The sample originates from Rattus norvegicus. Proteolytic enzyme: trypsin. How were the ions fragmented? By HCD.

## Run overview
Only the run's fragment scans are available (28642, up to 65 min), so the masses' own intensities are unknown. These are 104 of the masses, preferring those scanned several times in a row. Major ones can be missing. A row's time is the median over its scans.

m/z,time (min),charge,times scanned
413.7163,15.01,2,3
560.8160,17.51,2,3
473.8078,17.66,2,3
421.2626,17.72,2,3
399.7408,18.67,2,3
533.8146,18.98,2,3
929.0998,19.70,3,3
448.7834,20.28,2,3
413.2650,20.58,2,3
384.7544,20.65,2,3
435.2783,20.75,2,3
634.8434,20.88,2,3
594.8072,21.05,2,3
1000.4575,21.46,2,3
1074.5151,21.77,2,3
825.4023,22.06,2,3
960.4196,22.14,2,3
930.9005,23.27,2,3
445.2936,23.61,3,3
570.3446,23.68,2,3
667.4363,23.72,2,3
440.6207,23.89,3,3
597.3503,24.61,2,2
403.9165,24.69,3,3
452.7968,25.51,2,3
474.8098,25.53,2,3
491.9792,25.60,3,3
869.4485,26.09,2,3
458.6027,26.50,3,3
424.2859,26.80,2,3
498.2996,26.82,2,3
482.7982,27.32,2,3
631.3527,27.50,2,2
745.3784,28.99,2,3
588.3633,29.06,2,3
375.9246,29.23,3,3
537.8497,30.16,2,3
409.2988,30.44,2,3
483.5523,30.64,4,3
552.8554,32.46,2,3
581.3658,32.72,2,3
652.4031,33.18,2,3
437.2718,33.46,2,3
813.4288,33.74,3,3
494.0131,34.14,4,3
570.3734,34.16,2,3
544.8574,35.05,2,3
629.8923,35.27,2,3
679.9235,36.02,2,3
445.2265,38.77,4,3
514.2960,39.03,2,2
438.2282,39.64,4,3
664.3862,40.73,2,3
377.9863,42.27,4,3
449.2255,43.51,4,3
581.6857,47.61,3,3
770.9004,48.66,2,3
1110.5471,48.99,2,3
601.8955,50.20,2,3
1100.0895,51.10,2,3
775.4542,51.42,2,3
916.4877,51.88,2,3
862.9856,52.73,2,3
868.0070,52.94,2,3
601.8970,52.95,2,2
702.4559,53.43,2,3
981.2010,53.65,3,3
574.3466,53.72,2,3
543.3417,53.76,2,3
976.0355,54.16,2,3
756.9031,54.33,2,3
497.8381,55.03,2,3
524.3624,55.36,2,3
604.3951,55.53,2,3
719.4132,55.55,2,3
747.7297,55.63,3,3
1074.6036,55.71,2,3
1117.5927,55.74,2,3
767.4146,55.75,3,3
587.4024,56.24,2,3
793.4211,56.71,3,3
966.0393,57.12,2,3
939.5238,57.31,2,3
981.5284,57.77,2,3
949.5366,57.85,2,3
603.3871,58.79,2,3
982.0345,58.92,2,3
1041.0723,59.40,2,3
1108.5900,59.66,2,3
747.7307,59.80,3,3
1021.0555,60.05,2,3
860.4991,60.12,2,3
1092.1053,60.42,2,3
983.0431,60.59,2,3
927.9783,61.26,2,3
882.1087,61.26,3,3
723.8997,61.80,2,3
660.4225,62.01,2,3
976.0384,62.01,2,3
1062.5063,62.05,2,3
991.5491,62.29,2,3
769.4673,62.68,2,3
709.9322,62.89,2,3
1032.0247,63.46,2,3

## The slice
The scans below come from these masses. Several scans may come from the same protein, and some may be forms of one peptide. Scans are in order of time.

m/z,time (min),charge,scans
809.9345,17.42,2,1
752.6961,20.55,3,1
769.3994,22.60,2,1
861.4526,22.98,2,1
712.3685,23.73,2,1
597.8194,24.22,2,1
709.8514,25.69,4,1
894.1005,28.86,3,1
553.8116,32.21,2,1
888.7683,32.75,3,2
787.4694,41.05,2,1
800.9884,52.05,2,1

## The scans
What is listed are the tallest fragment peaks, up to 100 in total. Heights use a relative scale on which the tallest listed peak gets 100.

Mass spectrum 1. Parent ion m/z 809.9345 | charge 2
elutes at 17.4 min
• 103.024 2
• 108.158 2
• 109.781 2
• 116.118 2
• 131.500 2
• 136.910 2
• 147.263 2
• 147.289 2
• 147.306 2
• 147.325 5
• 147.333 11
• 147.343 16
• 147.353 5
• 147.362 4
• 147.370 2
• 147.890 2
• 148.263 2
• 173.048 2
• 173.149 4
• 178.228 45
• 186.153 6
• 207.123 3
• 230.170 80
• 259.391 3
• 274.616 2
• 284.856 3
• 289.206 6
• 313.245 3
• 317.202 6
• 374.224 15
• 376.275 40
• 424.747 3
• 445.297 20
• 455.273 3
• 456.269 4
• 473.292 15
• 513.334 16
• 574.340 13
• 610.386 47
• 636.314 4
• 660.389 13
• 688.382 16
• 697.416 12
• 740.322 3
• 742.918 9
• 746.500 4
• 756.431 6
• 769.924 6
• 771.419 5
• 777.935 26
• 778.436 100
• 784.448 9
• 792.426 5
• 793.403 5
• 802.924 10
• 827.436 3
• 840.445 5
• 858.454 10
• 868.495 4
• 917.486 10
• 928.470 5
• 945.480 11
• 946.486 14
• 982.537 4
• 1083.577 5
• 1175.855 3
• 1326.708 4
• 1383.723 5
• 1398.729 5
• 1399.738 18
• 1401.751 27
Explained peaks:
376.275: y1 +K[TMT6plex]
513.334: y2 +H
610.386: y3 +P
697.416: y4 +S
784.448: y5 +S
317.202: b1 +[TMT6plex]-S
374.224: b2 +G
473.292: b3 +V
574.340: b4 +T
688.382: b5 +N
771.419: b6-CH4SO
858.454: b7-CH4SO
945.480: b8-CH4SO
289.206: a1
445.297: a3
660.389: a5
777.935: prec-CH4SO^2
230.170: intact tag
Leading candidate: [TMT6plex]-SGVTNM[Oxidation]SSPHK[TMT6plex]
Estimated confidence: 99%
Source protein: TBC1 domain family, member 13 (Tbc1d13, A0ABK0LAM5)

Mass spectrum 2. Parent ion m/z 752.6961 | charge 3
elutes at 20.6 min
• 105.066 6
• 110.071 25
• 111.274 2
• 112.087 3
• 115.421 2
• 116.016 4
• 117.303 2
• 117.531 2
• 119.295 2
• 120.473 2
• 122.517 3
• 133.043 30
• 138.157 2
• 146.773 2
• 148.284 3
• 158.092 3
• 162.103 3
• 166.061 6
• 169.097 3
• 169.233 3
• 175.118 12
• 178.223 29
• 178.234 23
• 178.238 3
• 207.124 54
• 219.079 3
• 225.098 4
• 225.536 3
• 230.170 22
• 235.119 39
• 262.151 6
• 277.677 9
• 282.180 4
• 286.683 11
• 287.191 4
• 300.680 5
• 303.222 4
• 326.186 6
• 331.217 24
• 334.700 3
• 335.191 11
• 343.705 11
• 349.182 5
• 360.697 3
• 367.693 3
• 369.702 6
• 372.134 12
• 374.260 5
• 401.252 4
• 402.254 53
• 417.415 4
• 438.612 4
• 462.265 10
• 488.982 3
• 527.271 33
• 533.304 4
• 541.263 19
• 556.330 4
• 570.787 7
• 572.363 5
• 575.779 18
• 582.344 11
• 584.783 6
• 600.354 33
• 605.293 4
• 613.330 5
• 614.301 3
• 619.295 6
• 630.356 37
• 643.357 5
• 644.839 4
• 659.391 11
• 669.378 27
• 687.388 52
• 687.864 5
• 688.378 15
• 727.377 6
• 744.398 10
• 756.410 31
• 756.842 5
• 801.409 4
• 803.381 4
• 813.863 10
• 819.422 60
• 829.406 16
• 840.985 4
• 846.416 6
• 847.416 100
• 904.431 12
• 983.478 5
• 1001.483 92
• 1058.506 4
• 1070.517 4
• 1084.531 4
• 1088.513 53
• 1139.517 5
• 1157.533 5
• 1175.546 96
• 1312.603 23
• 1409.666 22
Explained peaks:
175.118: y1 +R
262.151: y2 +S
349.182: y3 +S
462.265: y4 +L
533.304: y5 +A
630.356: y6 +P
744.398: y7 +N
904.431: y8 +C[Carbamidomethyl]
1001.483: y9 +P
1088.513: y10 +S
1175.546: y11 +S
1312.603: y12 +H
1409.666: y13 +P
331.217: b1 +[TMT6plex]-T
402.254: b2 +A
600.354: b4 +PT
687.388: b5 +S
847.416: b6 +C[Carbamidomethyl]
541.263: b8^2 +PH
584.783: b9^2 +S
756.842: b12^2 +SPC[Carbamidomethyl]
813.863: b13^2 +N
158.092: y1-NH3
613.330: y6-NH3
727.377: y7-NH3
983.478: y9-H2O
1157.533: y11-H2O
582.344: b4-H2O
669.378: b5-H2O
829.406: b6-H2O
575.779: b9-H2O^2
619.295: b10-H2O^2
303.222: a1
374.260: a2
572.363: a4
659.391: a5
819.422: a6
169.097: int AP
207.124: int PH-CO
225.098: int HS
235.119: int PH
282.180: int PAL
372.134: int PC[Carbamidomethyl]N
110.071: imm. H
112.087: imm. R-NH3
133.043: imm. C(cam)
230.170: intact tag
Leading candidate: [TMT6plex]-TAPTSC[Carbamidomethyl]PHSSPC[Carbamidomethyl]NPALSSR
Estimated confidence: 99%
Source protein: Uncharacterized protein (A0ABK0M375)

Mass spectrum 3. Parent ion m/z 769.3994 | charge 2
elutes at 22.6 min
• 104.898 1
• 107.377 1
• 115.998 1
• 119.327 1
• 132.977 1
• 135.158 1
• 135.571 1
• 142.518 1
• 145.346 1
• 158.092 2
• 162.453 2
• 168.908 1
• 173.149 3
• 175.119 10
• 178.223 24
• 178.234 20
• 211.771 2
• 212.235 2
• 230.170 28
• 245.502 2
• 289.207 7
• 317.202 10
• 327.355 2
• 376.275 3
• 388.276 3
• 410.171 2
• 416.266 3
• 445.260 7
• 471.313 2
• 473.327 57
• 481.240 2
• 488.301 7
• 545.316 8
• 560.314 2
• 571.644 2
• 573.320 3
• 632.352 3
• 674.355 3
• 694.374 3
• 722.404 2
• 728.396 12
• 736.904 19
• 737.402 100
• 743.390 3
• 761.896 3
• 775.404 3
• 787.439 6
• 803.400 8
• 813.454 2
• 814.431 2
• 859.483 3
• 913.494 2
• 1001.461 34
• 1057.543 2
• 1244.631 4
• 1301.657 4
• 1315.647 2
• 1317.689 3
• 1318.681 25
Explained peaks:
376.275: y1 +K[TMT6plex]
473.327: y2 +P
317.202: b1 +[TMT6plex]-S
416.266: b2 +V
545.316: b3 +E
674.355: b4 +E
803.400: b5 +E
1001.461: b7-CH4SO
289.207: a1
388.276: a2
775.404: a5
230.170: intact tag
Leading candidate: [TMT6plex]-SVEEEM[Oxidation]DPK[TMT6plex]
Estimated confidence: 90%
Source protein: Calcium/calmodulin-dependent protein kinase type IV (Camk4, P13234)

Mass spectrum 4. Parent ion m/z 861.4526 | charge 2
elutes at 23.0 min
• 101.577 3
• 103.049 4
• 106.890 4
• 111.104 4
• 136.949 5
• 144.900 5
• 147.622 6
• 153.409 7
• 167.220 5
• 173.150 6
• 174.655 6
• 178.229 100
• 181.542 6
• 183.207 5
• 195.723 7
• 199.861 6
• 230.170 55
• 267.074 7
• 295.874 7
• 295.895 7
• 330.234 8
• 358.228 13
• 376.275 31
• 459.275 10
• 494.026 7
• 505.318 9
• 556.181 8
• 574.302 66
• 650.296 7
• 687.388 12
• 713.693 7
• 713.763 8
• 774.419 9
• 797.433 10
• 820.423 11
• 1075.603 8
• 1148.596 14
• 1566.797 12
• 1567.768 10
Explained peaks:
376.275: y1 +K[TMT6plex]
505.318: y2 +E
820.423: y5 +GEE
1148.596: y8 +ISQ
358.228: b1 +[TMT6plex]-Q
459.275: b2 +T
574.302: b3 +D
687.388: b4 +I
774.419: b5 +S
330.234: a1
230.170: intact tag
Leading candidate: [TMT6plex]-QTDISQGEEEK[TMT6plex]
Estimated confidence: 99%
Source protein: DnaJ (Hsp40) homolog, subfamily C, member 28 (Dnajc28, A0A8I6ACY5)

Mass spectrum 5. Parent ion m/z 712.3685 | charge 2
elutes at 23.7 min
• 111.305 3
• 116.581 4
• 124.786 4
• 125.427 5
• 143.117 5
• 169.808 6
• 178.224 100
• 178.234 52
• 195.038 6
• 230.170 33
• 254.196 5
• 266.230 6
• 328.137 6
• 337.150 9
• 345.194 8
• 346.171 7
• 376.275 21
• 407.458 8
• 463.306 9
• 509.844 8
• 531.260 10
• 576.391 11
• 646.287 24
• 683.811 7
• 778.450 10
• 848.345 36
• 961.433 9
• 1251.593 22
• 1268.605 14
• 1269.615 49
Explained peaks:
376.275: y1 +K[TMT6plex]
463.306: y2 +S
576.391: y3 +L
778.450: y5 +SD
345.194: b1 +[TMT6plex]-D
531.260: b3 +GE
646.287: b4 +D
848.345: b6 +SD
961.433: b7 +L
230.170: intact tag
Leading candidate: [TMT6plex]-DGEDSDLSK[TMT6plex]
Estimated confidence: 99%
Source protein: MICAL-like protein 1 (Micall1, D3ZQL6)

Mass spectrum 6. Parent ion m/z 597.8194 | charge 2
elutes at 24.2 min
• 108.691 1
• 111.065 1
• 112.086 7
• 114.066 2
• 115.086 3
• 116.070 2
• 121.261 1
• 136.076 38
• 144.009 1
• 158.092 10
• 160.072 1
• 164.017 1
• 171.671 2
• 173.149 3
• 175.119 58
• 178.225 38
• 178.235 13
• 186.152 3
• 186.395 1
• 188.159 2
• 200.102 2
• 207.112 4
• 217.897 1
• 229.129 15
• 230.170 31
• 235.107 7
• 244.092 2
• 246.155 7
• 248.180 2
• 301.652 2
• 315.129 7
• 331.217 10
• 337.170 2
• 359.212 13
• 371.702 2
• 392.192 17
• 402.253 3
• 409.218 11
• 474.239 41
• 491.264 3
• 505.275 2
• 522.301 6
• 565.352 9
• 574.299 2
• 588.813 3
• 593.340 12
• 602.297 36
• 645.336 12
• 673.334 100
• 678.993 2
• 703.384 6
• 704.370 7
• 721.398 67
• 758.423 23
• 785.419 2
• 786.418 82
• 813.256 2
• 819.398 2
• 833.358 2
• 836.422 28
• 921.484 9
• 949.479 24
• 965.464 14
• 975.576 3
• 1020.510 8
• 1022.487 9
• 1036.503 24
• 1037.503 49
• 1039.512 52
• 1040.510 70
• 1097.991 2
Explained peaks:
175.119: y1 +R
246.155: y2 +A
409.218: y3 +Y
522.301: y4 +L
593.340: y5 +A
721.398: y6 +Q
836.422: y7 +D
359.212: b1 +[TMT6plex]-E
474.239: b2 +D
602.297: b3 +Q
673.334: b4 +A
786.418: b5 +L
949.479: b6 +Y
1020.510: b7 +A
158.092: y1-NH3
229.129: y2-NH3
392.192: y3-NH3
505.275: y4-NH3
704.370: y6-NH3
819.398: y7-NH3
331.217: a1
574.299: a3
645.336: a4
758.423: a5
921.484: a6
588.813: prec-H2O^2
200.102: int QA
207.112: int YA-CO
235.107: int YA
244.092: int DQ
315.129: int DQA
112.086: imm. R-NH3
136.076: imm. Y
230.170: intact tag
Leading candidate: [TMT6plex]-EDQALYAR
Estimated confidence: 99%
Source protein: 5-hydroxymethyl-dUMP N-hydrolase (Dnph1, O35820)

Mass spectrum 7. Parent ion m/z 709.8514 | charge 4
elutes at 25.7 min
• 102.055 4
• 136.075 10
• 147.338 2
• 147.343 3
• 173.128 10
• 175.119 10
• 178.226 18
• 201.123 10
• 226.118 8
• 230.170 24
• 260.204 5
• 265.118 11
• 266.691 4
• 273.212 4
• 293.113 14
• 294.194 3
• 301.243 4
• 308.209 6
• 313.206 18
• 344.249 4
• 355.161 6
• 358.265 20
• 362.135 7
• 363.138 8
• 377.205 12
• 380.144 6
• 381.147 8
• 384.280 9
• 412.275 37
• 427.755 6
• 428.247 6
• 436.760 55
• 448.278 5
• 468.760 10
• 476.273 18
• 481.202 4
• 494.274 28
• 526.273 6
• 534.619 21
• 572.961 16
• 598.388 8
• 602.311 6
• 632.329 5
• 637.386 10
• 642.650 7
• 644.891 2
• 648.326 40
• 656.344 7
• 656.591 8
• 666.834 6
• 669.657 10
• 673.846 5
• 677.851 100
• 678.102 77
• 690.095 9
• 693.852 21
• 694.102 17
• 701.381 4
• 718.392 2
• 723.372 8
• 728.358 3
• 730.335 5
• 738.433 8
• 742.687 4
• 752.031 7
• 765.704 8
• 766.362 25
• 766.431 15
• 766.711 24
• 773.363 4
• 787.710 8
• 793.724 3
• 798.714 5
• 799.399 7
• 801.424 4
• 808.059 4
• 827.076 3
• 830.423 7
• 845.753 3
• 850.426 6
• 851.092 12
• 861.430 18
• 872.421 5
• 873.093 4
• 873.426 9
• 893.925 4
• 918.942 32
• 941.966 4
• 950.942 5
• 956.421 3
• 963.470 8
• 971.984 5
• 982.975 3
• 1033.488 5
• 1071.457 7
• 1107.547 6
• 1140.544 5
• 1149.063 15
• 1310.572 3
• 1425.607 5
Explained peaks:
175.119: y1 +R
266.691: y2^2 +K[TMT6plex]
468.760: y5^2 +QEM[Oxidation]
526.273: y6^2 +D
669.657: y14^3
787.710: y17^3 +PQE
377.205: b1 +[TMT6plex]-M[Oxidation]
476.273: b2 +V
701.381: b4 +PQ
830.423: b5 +E
950.942: b14^2
436.760: y5-CH4SO^2
494.274: y6-CH4SO^2
412.275: b2-CH4SO
637.386: b4-CH4SO
766.431: b5-CH4SO
1107.547: b8-CH4SO
448.278: a2
693.852: prec-CH4SO^4
102.055: imm. E
230.170: intact tag
694.102: prec-CH4SO^4 isotope
Leading candidate: [TMT6plex]-M[Oxidation]VPQEPEDRLETDDQEM[Oxidation]K[TMT6plex]R
Estimated confidence: 90%
Source protein: Calcium/calmodulin-dependent protein kinase type IV (Camk4, P13234)

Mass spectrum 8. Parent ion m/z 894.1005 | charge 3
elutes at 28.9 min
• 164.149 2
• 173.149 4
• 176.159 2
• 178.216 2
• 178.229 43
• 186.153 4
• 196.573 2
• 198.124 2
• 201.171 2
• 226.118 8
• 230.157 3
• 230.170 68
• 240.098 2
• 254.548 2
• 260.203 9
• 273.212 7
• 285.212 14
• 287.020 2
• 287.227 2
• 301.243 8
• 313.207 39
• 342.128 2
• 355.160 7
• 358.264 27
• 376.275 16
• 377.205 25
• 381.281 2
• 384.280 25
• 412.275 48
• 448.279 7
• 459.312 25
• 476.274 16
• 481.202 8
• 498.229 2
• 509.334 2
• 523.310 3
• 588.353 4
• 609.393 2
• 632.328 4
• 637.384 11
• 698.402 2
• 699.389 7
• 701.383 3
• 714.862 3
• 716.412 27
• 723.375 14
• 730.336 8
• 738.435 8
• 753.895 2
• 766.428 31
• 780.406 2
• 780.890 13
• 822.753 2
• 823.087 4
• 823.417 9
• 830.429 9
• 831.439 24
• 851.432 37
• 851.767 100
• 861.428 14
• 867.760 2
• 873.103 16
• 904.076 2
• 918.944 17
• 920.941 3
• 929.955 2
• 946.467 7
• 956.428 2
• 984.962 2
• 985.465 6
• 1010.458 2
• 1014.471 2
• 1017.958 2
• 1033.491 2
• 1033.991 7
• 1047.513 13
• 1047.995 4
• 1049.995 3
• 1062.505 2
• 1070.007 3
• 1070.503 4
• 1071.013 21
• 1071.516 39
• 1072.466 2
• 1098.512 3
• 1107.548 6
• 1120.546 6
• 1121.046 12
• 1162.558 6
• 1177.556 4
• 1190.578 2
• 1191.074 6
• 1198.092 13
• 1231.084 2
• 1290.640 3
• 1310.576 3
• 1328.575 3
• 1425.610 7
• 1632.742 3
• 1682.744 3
Relative to scan 7, the neutral mass is about 156.10 Da lighter. The peaks in common include that scan's b1, b2, b4 and b5.
Explained peaks:
376.275: y1 +K[TMT6plex]
523.310: y2 +M[Oxidation]
780.406: y4 +QE
1010.458: y6 +DD
377.205: b1 +[TMT6plex]-M[Oxidation]
476.274: b2 +V
701.383: b4 +PQ
830.429: b5 +E
358.264: y1-H2O
459.312: y2-CH4SO
588.353: y3-CH4SO
716.412: y4-CH4SO
831.439: y5-CH4SO
946.467: y6-CH4SO
1047.513: y7-CH4SO
412.275: b2-CH4SO
637.384: b4-CH4SO
766.428: b5-CH4SO
1107.548: b8-CH4SO
448.279: a2
230.170: intact tag
Leading candidate: [TMT6plex]-M[Oxidation]VPQEPEDRLETDDQEM[Oxidation]K[TMT6plex]
Estimated confidence: 90%
Source protein: Calcium/calmodulin-dependent protein kinase type IV (Camk4, P13234)

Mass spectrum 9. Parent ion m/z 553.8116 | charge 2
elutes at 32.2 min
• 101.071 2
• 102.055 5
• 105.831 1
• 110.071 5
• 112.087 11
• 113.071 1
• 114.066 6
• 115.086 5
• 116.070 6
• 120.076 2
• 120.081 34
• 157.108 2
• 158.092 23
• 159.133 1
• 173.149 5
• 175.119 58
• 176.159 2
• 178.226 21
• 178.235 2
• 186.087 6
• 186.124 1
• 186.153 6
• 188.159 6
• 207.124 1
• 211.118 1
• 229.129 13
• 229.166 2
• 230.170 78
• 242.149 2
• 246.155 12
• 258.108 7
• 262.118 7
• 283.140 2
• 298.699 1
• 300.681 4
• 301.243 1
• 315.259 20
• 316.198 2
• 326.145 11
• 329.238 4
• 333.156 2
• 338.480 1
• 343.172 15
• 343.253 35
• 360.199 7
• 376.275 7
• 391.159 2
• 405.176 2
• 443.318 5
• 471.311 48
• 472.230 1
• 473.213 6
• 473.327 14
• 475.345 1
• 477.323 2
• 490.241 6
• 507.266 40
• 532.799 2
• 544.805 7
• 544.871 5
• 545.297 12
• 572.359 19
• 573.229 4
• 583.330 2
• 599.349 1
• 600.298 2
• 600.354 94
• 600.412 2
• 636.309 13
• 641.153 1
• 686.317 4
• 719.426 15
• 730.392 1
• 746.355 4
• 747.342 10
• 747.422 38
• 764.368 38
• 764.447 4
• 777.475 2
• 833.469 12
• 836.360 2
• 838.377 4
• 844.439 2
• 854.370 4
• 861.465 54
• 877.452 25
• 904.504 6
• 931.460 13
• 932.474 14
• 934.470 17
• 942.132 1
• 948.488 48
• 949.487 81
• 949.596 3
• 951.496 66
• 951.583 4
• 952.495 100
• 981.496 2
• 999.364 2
Explained peaks:
175.119: y1 +R
246.155: y2 +A
360.199: y3 +N
507.266: y4 +F
636.309: y5 +E
764.368: y6 +Q
343.253: b1 +[TMT6plex]-L
471.311: b2 +Q
600.354: b3 +E
747.422: b4 +F
861.465: b5 +N
157.108: y1-H2O
158.092: y1-NH3
229.129: y2-NH3
343.172: y3-NH3
490.241: y4-NH3
746.355: y6-H2O
747.342: y6-NH3
583.330: b3-NH3
730.392: b4-NH3
844.439: b5-NH3
315.259: a1
443.318: a2
572.359: a3
719.426: a4
833.469: a5
544.805: prec-H2O^2
545.297: prec-NH3^2
186.087: int NA
258.108: int QE
262.118: int FN
333.156: int FNA
391.159: int EFN
405.176: int QEF
101.071: imm. Q
102.055: imm. E
112.087: imm. R-NH3
120.081: imm. F
230.170: intact tag
Leading candidate: [TMT6plex]-LQEFNAR
Estimated confidence: 99%
Source protein: Calcium/calmodulin-dependent protein kinase type IV (Camk4, P13234)

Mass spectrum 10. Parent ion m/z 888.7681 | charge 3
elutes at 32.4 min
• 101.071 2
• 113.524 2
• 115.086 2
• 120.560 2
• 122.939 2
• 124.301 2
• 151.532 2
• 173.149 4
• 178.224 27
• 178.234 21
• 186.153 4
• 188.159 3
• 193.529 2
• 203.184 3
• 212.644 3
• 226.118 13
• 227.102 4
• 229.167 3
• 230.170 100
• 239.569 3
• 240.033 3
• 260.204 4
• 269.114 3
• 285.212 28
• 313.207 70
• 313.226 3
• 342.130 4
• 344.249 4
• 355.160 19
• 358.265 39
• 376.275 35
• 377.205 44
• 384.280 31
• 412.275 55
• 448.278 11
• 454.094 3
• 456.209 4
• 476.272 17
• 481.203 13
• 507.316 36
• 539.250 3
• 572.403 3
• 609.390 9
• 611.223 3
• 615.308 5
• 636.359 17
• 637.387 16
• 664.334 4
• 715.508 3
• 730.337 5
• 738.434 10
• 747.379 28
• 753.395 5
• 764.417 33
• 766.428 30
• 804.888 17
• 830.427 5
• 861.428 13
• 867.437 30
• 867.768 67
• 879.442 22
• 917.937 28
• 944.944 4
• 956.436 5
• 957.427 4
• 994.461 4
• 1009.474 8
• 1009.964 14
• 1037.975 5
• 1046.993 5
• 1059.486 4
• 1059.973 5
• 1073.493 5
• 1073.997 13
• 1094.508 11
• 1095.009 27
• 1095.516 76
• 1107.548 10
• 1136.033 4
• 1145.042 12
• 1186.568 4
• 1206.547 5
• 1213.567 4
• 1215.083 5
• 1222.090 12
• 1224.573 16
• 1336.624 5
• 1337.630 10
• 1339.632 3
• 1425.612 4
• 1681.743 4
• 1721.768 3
Compared with scan 8, this peptide measures about 16.00 Da lighter. Shared peaks include that scan's b1, b2, b5 and y1. Moved by the same mass: scan 8's y2 to 507.316, y4 to 764.417, y6 to 994.461.
Explained peaks:
376.275: y1 +K[TMT6plex]
507.316: y2 +M
636.359: y3 +E
764.417: y4 +Q
879.442: y5 +D
994.461: y6 +D
1095.516: y7 +T
1224.573: y8 +E
1337.630: y9 +L
747.379: y10^2 +R
804.888: y11^2 +D
917.937: y13^2 +PE
1095.009: y16^2 +PQE
377.205: b1 +[TMT6plex]-M[Oxidation]
476.272: b2 +V
830.427: b5 +PQE
664.334: b9^2
358.265: y1-H2O
861.428: y5-H2O
539.250: y7-H2O^2
1206.547: y8-H2O
1037.975: y15-NH3^2
1136.033: y17-NH3^2
412.275: b2-CH4SO
637.387: b4-CH4SO
766.428: b5-CH4SO
1107.548: b8-CH4SO
448.278: a2
867.437: prec-CH4SO^3
342.130: int PED
355.160: int PQE
101.071: imm. Q
230.170: intact tag
867.768: prec-CH4SO^3 isotope
Leading candidate: [TMT6plex]-M[Oxidation]VPQEPEDRLETDDQEMK[TMT6plex]
Estimated confidence: 99%
Source protein: Calcium/calmodulin-dependent protein kinase type IV (Camk4, P13234)

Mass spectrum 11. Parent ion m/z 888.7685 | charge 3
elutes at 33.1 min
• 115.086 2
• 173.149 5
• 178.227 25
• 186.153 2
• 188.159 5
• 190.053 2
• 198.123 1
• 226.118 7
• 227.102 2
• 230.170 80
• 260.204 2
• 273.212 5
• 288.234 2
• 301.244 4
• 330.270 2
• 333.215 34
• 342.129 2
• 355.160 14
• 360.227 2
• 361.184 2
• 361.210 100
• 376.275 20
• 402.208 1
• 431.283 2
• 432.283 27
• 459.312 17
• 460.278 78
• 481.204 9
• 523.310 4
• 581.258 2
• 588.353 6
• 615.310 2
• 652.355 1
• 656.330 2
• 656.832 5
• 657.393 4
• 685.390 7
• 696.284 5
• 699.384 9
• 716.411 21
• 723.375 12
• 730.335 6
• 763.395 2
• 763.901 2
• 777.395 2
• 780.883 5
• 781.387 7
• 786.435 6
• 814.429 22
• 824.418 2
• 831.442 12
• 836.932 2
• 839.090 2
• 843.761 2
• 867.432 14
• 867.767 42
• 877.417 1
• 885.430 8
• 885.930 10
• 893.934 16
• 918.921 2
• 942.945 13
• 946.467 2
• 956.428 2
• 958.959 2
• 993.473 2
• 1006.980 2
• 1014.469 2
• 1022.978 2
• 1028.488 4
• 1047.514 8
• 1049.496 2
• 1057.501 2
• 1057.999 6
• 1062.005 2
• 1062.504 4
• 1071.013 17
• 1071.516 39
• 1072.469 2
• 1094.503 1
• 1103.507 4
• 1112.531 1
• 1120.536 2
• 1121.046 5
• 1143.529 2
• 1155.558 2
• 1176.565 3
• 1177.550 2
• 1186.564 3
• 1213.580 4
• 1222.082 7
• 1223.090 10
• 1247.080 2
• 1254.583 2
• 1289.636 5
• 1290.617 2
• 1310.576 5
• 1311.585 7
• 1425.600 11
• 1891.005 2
Relative to scan 8, this peptide measures about 16.00 Da lighter. The peaks in common include that scan's y1 and y2. Shifted by that mass: scan 8's b1 to 361.210, b2 to 460.278, b4 to 685.390, b5 to 814.429.
Explained peaks:
376.275: y1 +K[TMT6plex]
523.310: y2 +M[Oxidation]
652.355: y3 +E
877.417: y12^2
361.210: b1 +[TMT6plex]-M
460.278: b2 +V
685.390: b4 +PQ
814.429: b5 +E
1155.558: b8 +PED
656.330: b9^2 +R
777.395: b11^2 +LE
885.430: b13^2 +TD
942.945: b14^2 +D
1006.980: b15^2 +Q
459.312: y2-CH4SO
588.353: y3-CH4SO
716.411: y4-CH4SO
831.442: y5-CH4SO
946.467: y6-CH4SO
1047.514: y7-CH4SO
1176.565: y8-CH4SO
1289.636: y9-CH4SO
1143.529: y17-H2O^2
333.215: a1
432.283: a2
657.393: a4
786.435: a5
867.432: prec-CH4SO^3
198.123: int PQ-CO
226.118: int PQ
227.102: int EP
342.129: int PED
355.160: int PQE
581.258: int PQEPE
696.284: int PQEPED
230.170: intact tag
867.767: prec-CH4SO^3 isotope
885.930: b13^2 isotope
Leading candidate: [TMT6plex]-MVPQEPEDRLETDDQEM[Oxidation]K[TMT6plex]
Estimated confidence: 99%
Source protein: Calcium/calmodulin-dependent protein kinase type IV (Camk4, P13234)

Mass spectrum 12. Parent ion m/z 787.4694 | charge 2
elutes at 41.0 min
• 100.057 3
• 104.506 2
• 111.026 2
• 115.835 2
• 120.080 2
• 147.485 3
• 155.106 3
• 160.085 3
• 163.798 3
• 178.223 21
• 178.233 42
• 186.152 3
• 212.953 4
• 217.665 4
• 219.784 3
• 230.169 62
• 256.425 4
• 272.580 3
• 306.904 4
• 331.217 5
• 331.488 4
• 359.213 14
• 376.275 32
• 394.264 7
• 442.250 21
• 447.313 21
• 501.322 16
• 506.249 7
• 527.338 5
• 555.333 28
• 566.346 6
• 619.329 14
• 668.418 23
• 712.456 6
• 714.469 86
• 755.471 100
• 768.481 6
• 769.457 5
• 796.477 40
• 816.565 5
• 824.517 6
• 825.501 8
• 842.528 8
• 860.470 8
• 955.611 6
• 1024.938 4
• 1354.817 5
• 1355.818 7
Explained peaks:
376.275: y1 +K[TMT6plex]
447.313: y2 +A
714.469: y5 +PGI
842.528: y6 +Q
955.611: y7 +I
359.213: b1 +[TMT6plex]-E
506.249: b2 +M[Oxidation]
619.329: b3 +I
860.470: b5 +IQ
825.501: y6-NH3
442.250: b2-CH4SO
555.333: b3-CH4SO
668.418: b4-CH4SO
796.477: b5-CH4SO
331.217: a1
755.471: prec-CH4SO^2
230.169: intact tag
Leading candidate: [TMT6plex]-EM[Oxidation]IIQPGIAK[TMT6plex]
Estimated confidence: 99%
Source protein: TBC1 domain family, member 13 (Tbc1d13, A0ABK0LAM5)

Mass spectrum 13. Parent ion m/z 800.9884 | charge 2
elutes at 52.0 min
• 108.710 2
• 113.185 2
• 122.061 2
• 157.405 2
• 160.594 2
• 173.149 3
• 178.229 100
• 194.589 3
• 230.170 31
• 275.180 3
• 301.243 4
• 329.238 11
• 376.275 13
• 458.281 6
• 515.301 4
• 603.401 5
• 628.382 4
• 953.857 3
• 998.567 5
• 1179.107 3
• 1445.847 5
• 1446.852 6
Explained peaks:
376.275: y1 +K[TMT6plex]
603.401: y3 +VQ
329.238: b1 +[TMT6plex]-V
458.281: b2 +E
515.301: b3 +G
628.382: b4 +I
998.567: b7 +LQE
301.243: a1
230.170: intact tag
Leading candidate: [TMT6plex]-VEGILQEVQK[TMT6plex]
Estimated confidence: 99%
Source protein: Regulatory factor X5 (Rfx5, A0ABK0L0N8)

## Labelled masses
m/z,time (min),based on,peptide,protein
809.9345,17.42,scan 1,[TMT6plex]-SGVTNM[Oxidation]SSPHK[TMT6plex],Tbc1d13
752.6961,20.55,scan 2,[TMT6plex]-TAPTSC[Carbamidomethyl]PHSSPC[Carbamidomethyl]NPALSSR,Uncharacterized protein (A0ABK0M375)
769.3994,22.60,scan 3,[TMT6plex]-SVEEEM[Oxidation]DPK[TMT6plex],Camk4
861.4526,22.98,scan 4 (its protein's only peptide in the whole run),[TMT6plex]-QTDISQGEEEK[TMT6plex],Dnajc28 (rests on one peptide)
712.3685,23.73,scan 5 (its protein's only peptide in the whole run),[TMT6plex]-DGEDSDLSK[TMT6plex],Micall1 (rests on one peptide)
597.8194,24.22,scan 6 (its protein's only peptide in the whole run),[TMT6plex]-EDQALYAR,Dnph1 (rests on one peptide)
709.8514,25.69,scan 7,[TMT6plex]-M[Oxidation]VPQEPEDRLETDDQEM[Oxidation]K[TMT6plex]R,Camk4
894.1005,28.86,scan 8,[TMT6plex]-M[Oxidation]VPQEPEDRLETDDQEM[Oxidation]K[TMT6plex],Camk4
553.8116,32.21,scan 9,[TMT6plex]-LQEFNAR,Camk4
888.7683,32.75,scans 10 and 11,[TMT6plex]-M[Oxidation]VPQEPEDRLETDDQEMK[TMT6plex],Camk4
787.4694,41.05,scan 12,[TMT6plex]-EM[Oxidation]IIQPGIAK[TMT6plex],Tbc1d13
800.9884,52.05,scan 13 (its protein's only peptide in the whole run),[TMT6plex]-VEGILQEVQK[TMT6plex],Rfx5 (rests on one peptide)

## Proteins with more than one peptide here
- Scans 1 and 12: 2 peptides of TBC1 domain family, member 13 (Tbc1d13, A0ABK0LAM5). These scans cover residues 137-146 and 238-248 of its 461 residues.
- Scans 3, 7, 8, 9, 10 and 11: 4 peptides of Calcium/calmodulin-dependent protein kinase type IV (Camk4, P13234). These scans cover residues 313-319, 417-435 and 443-451 of its 474 residues.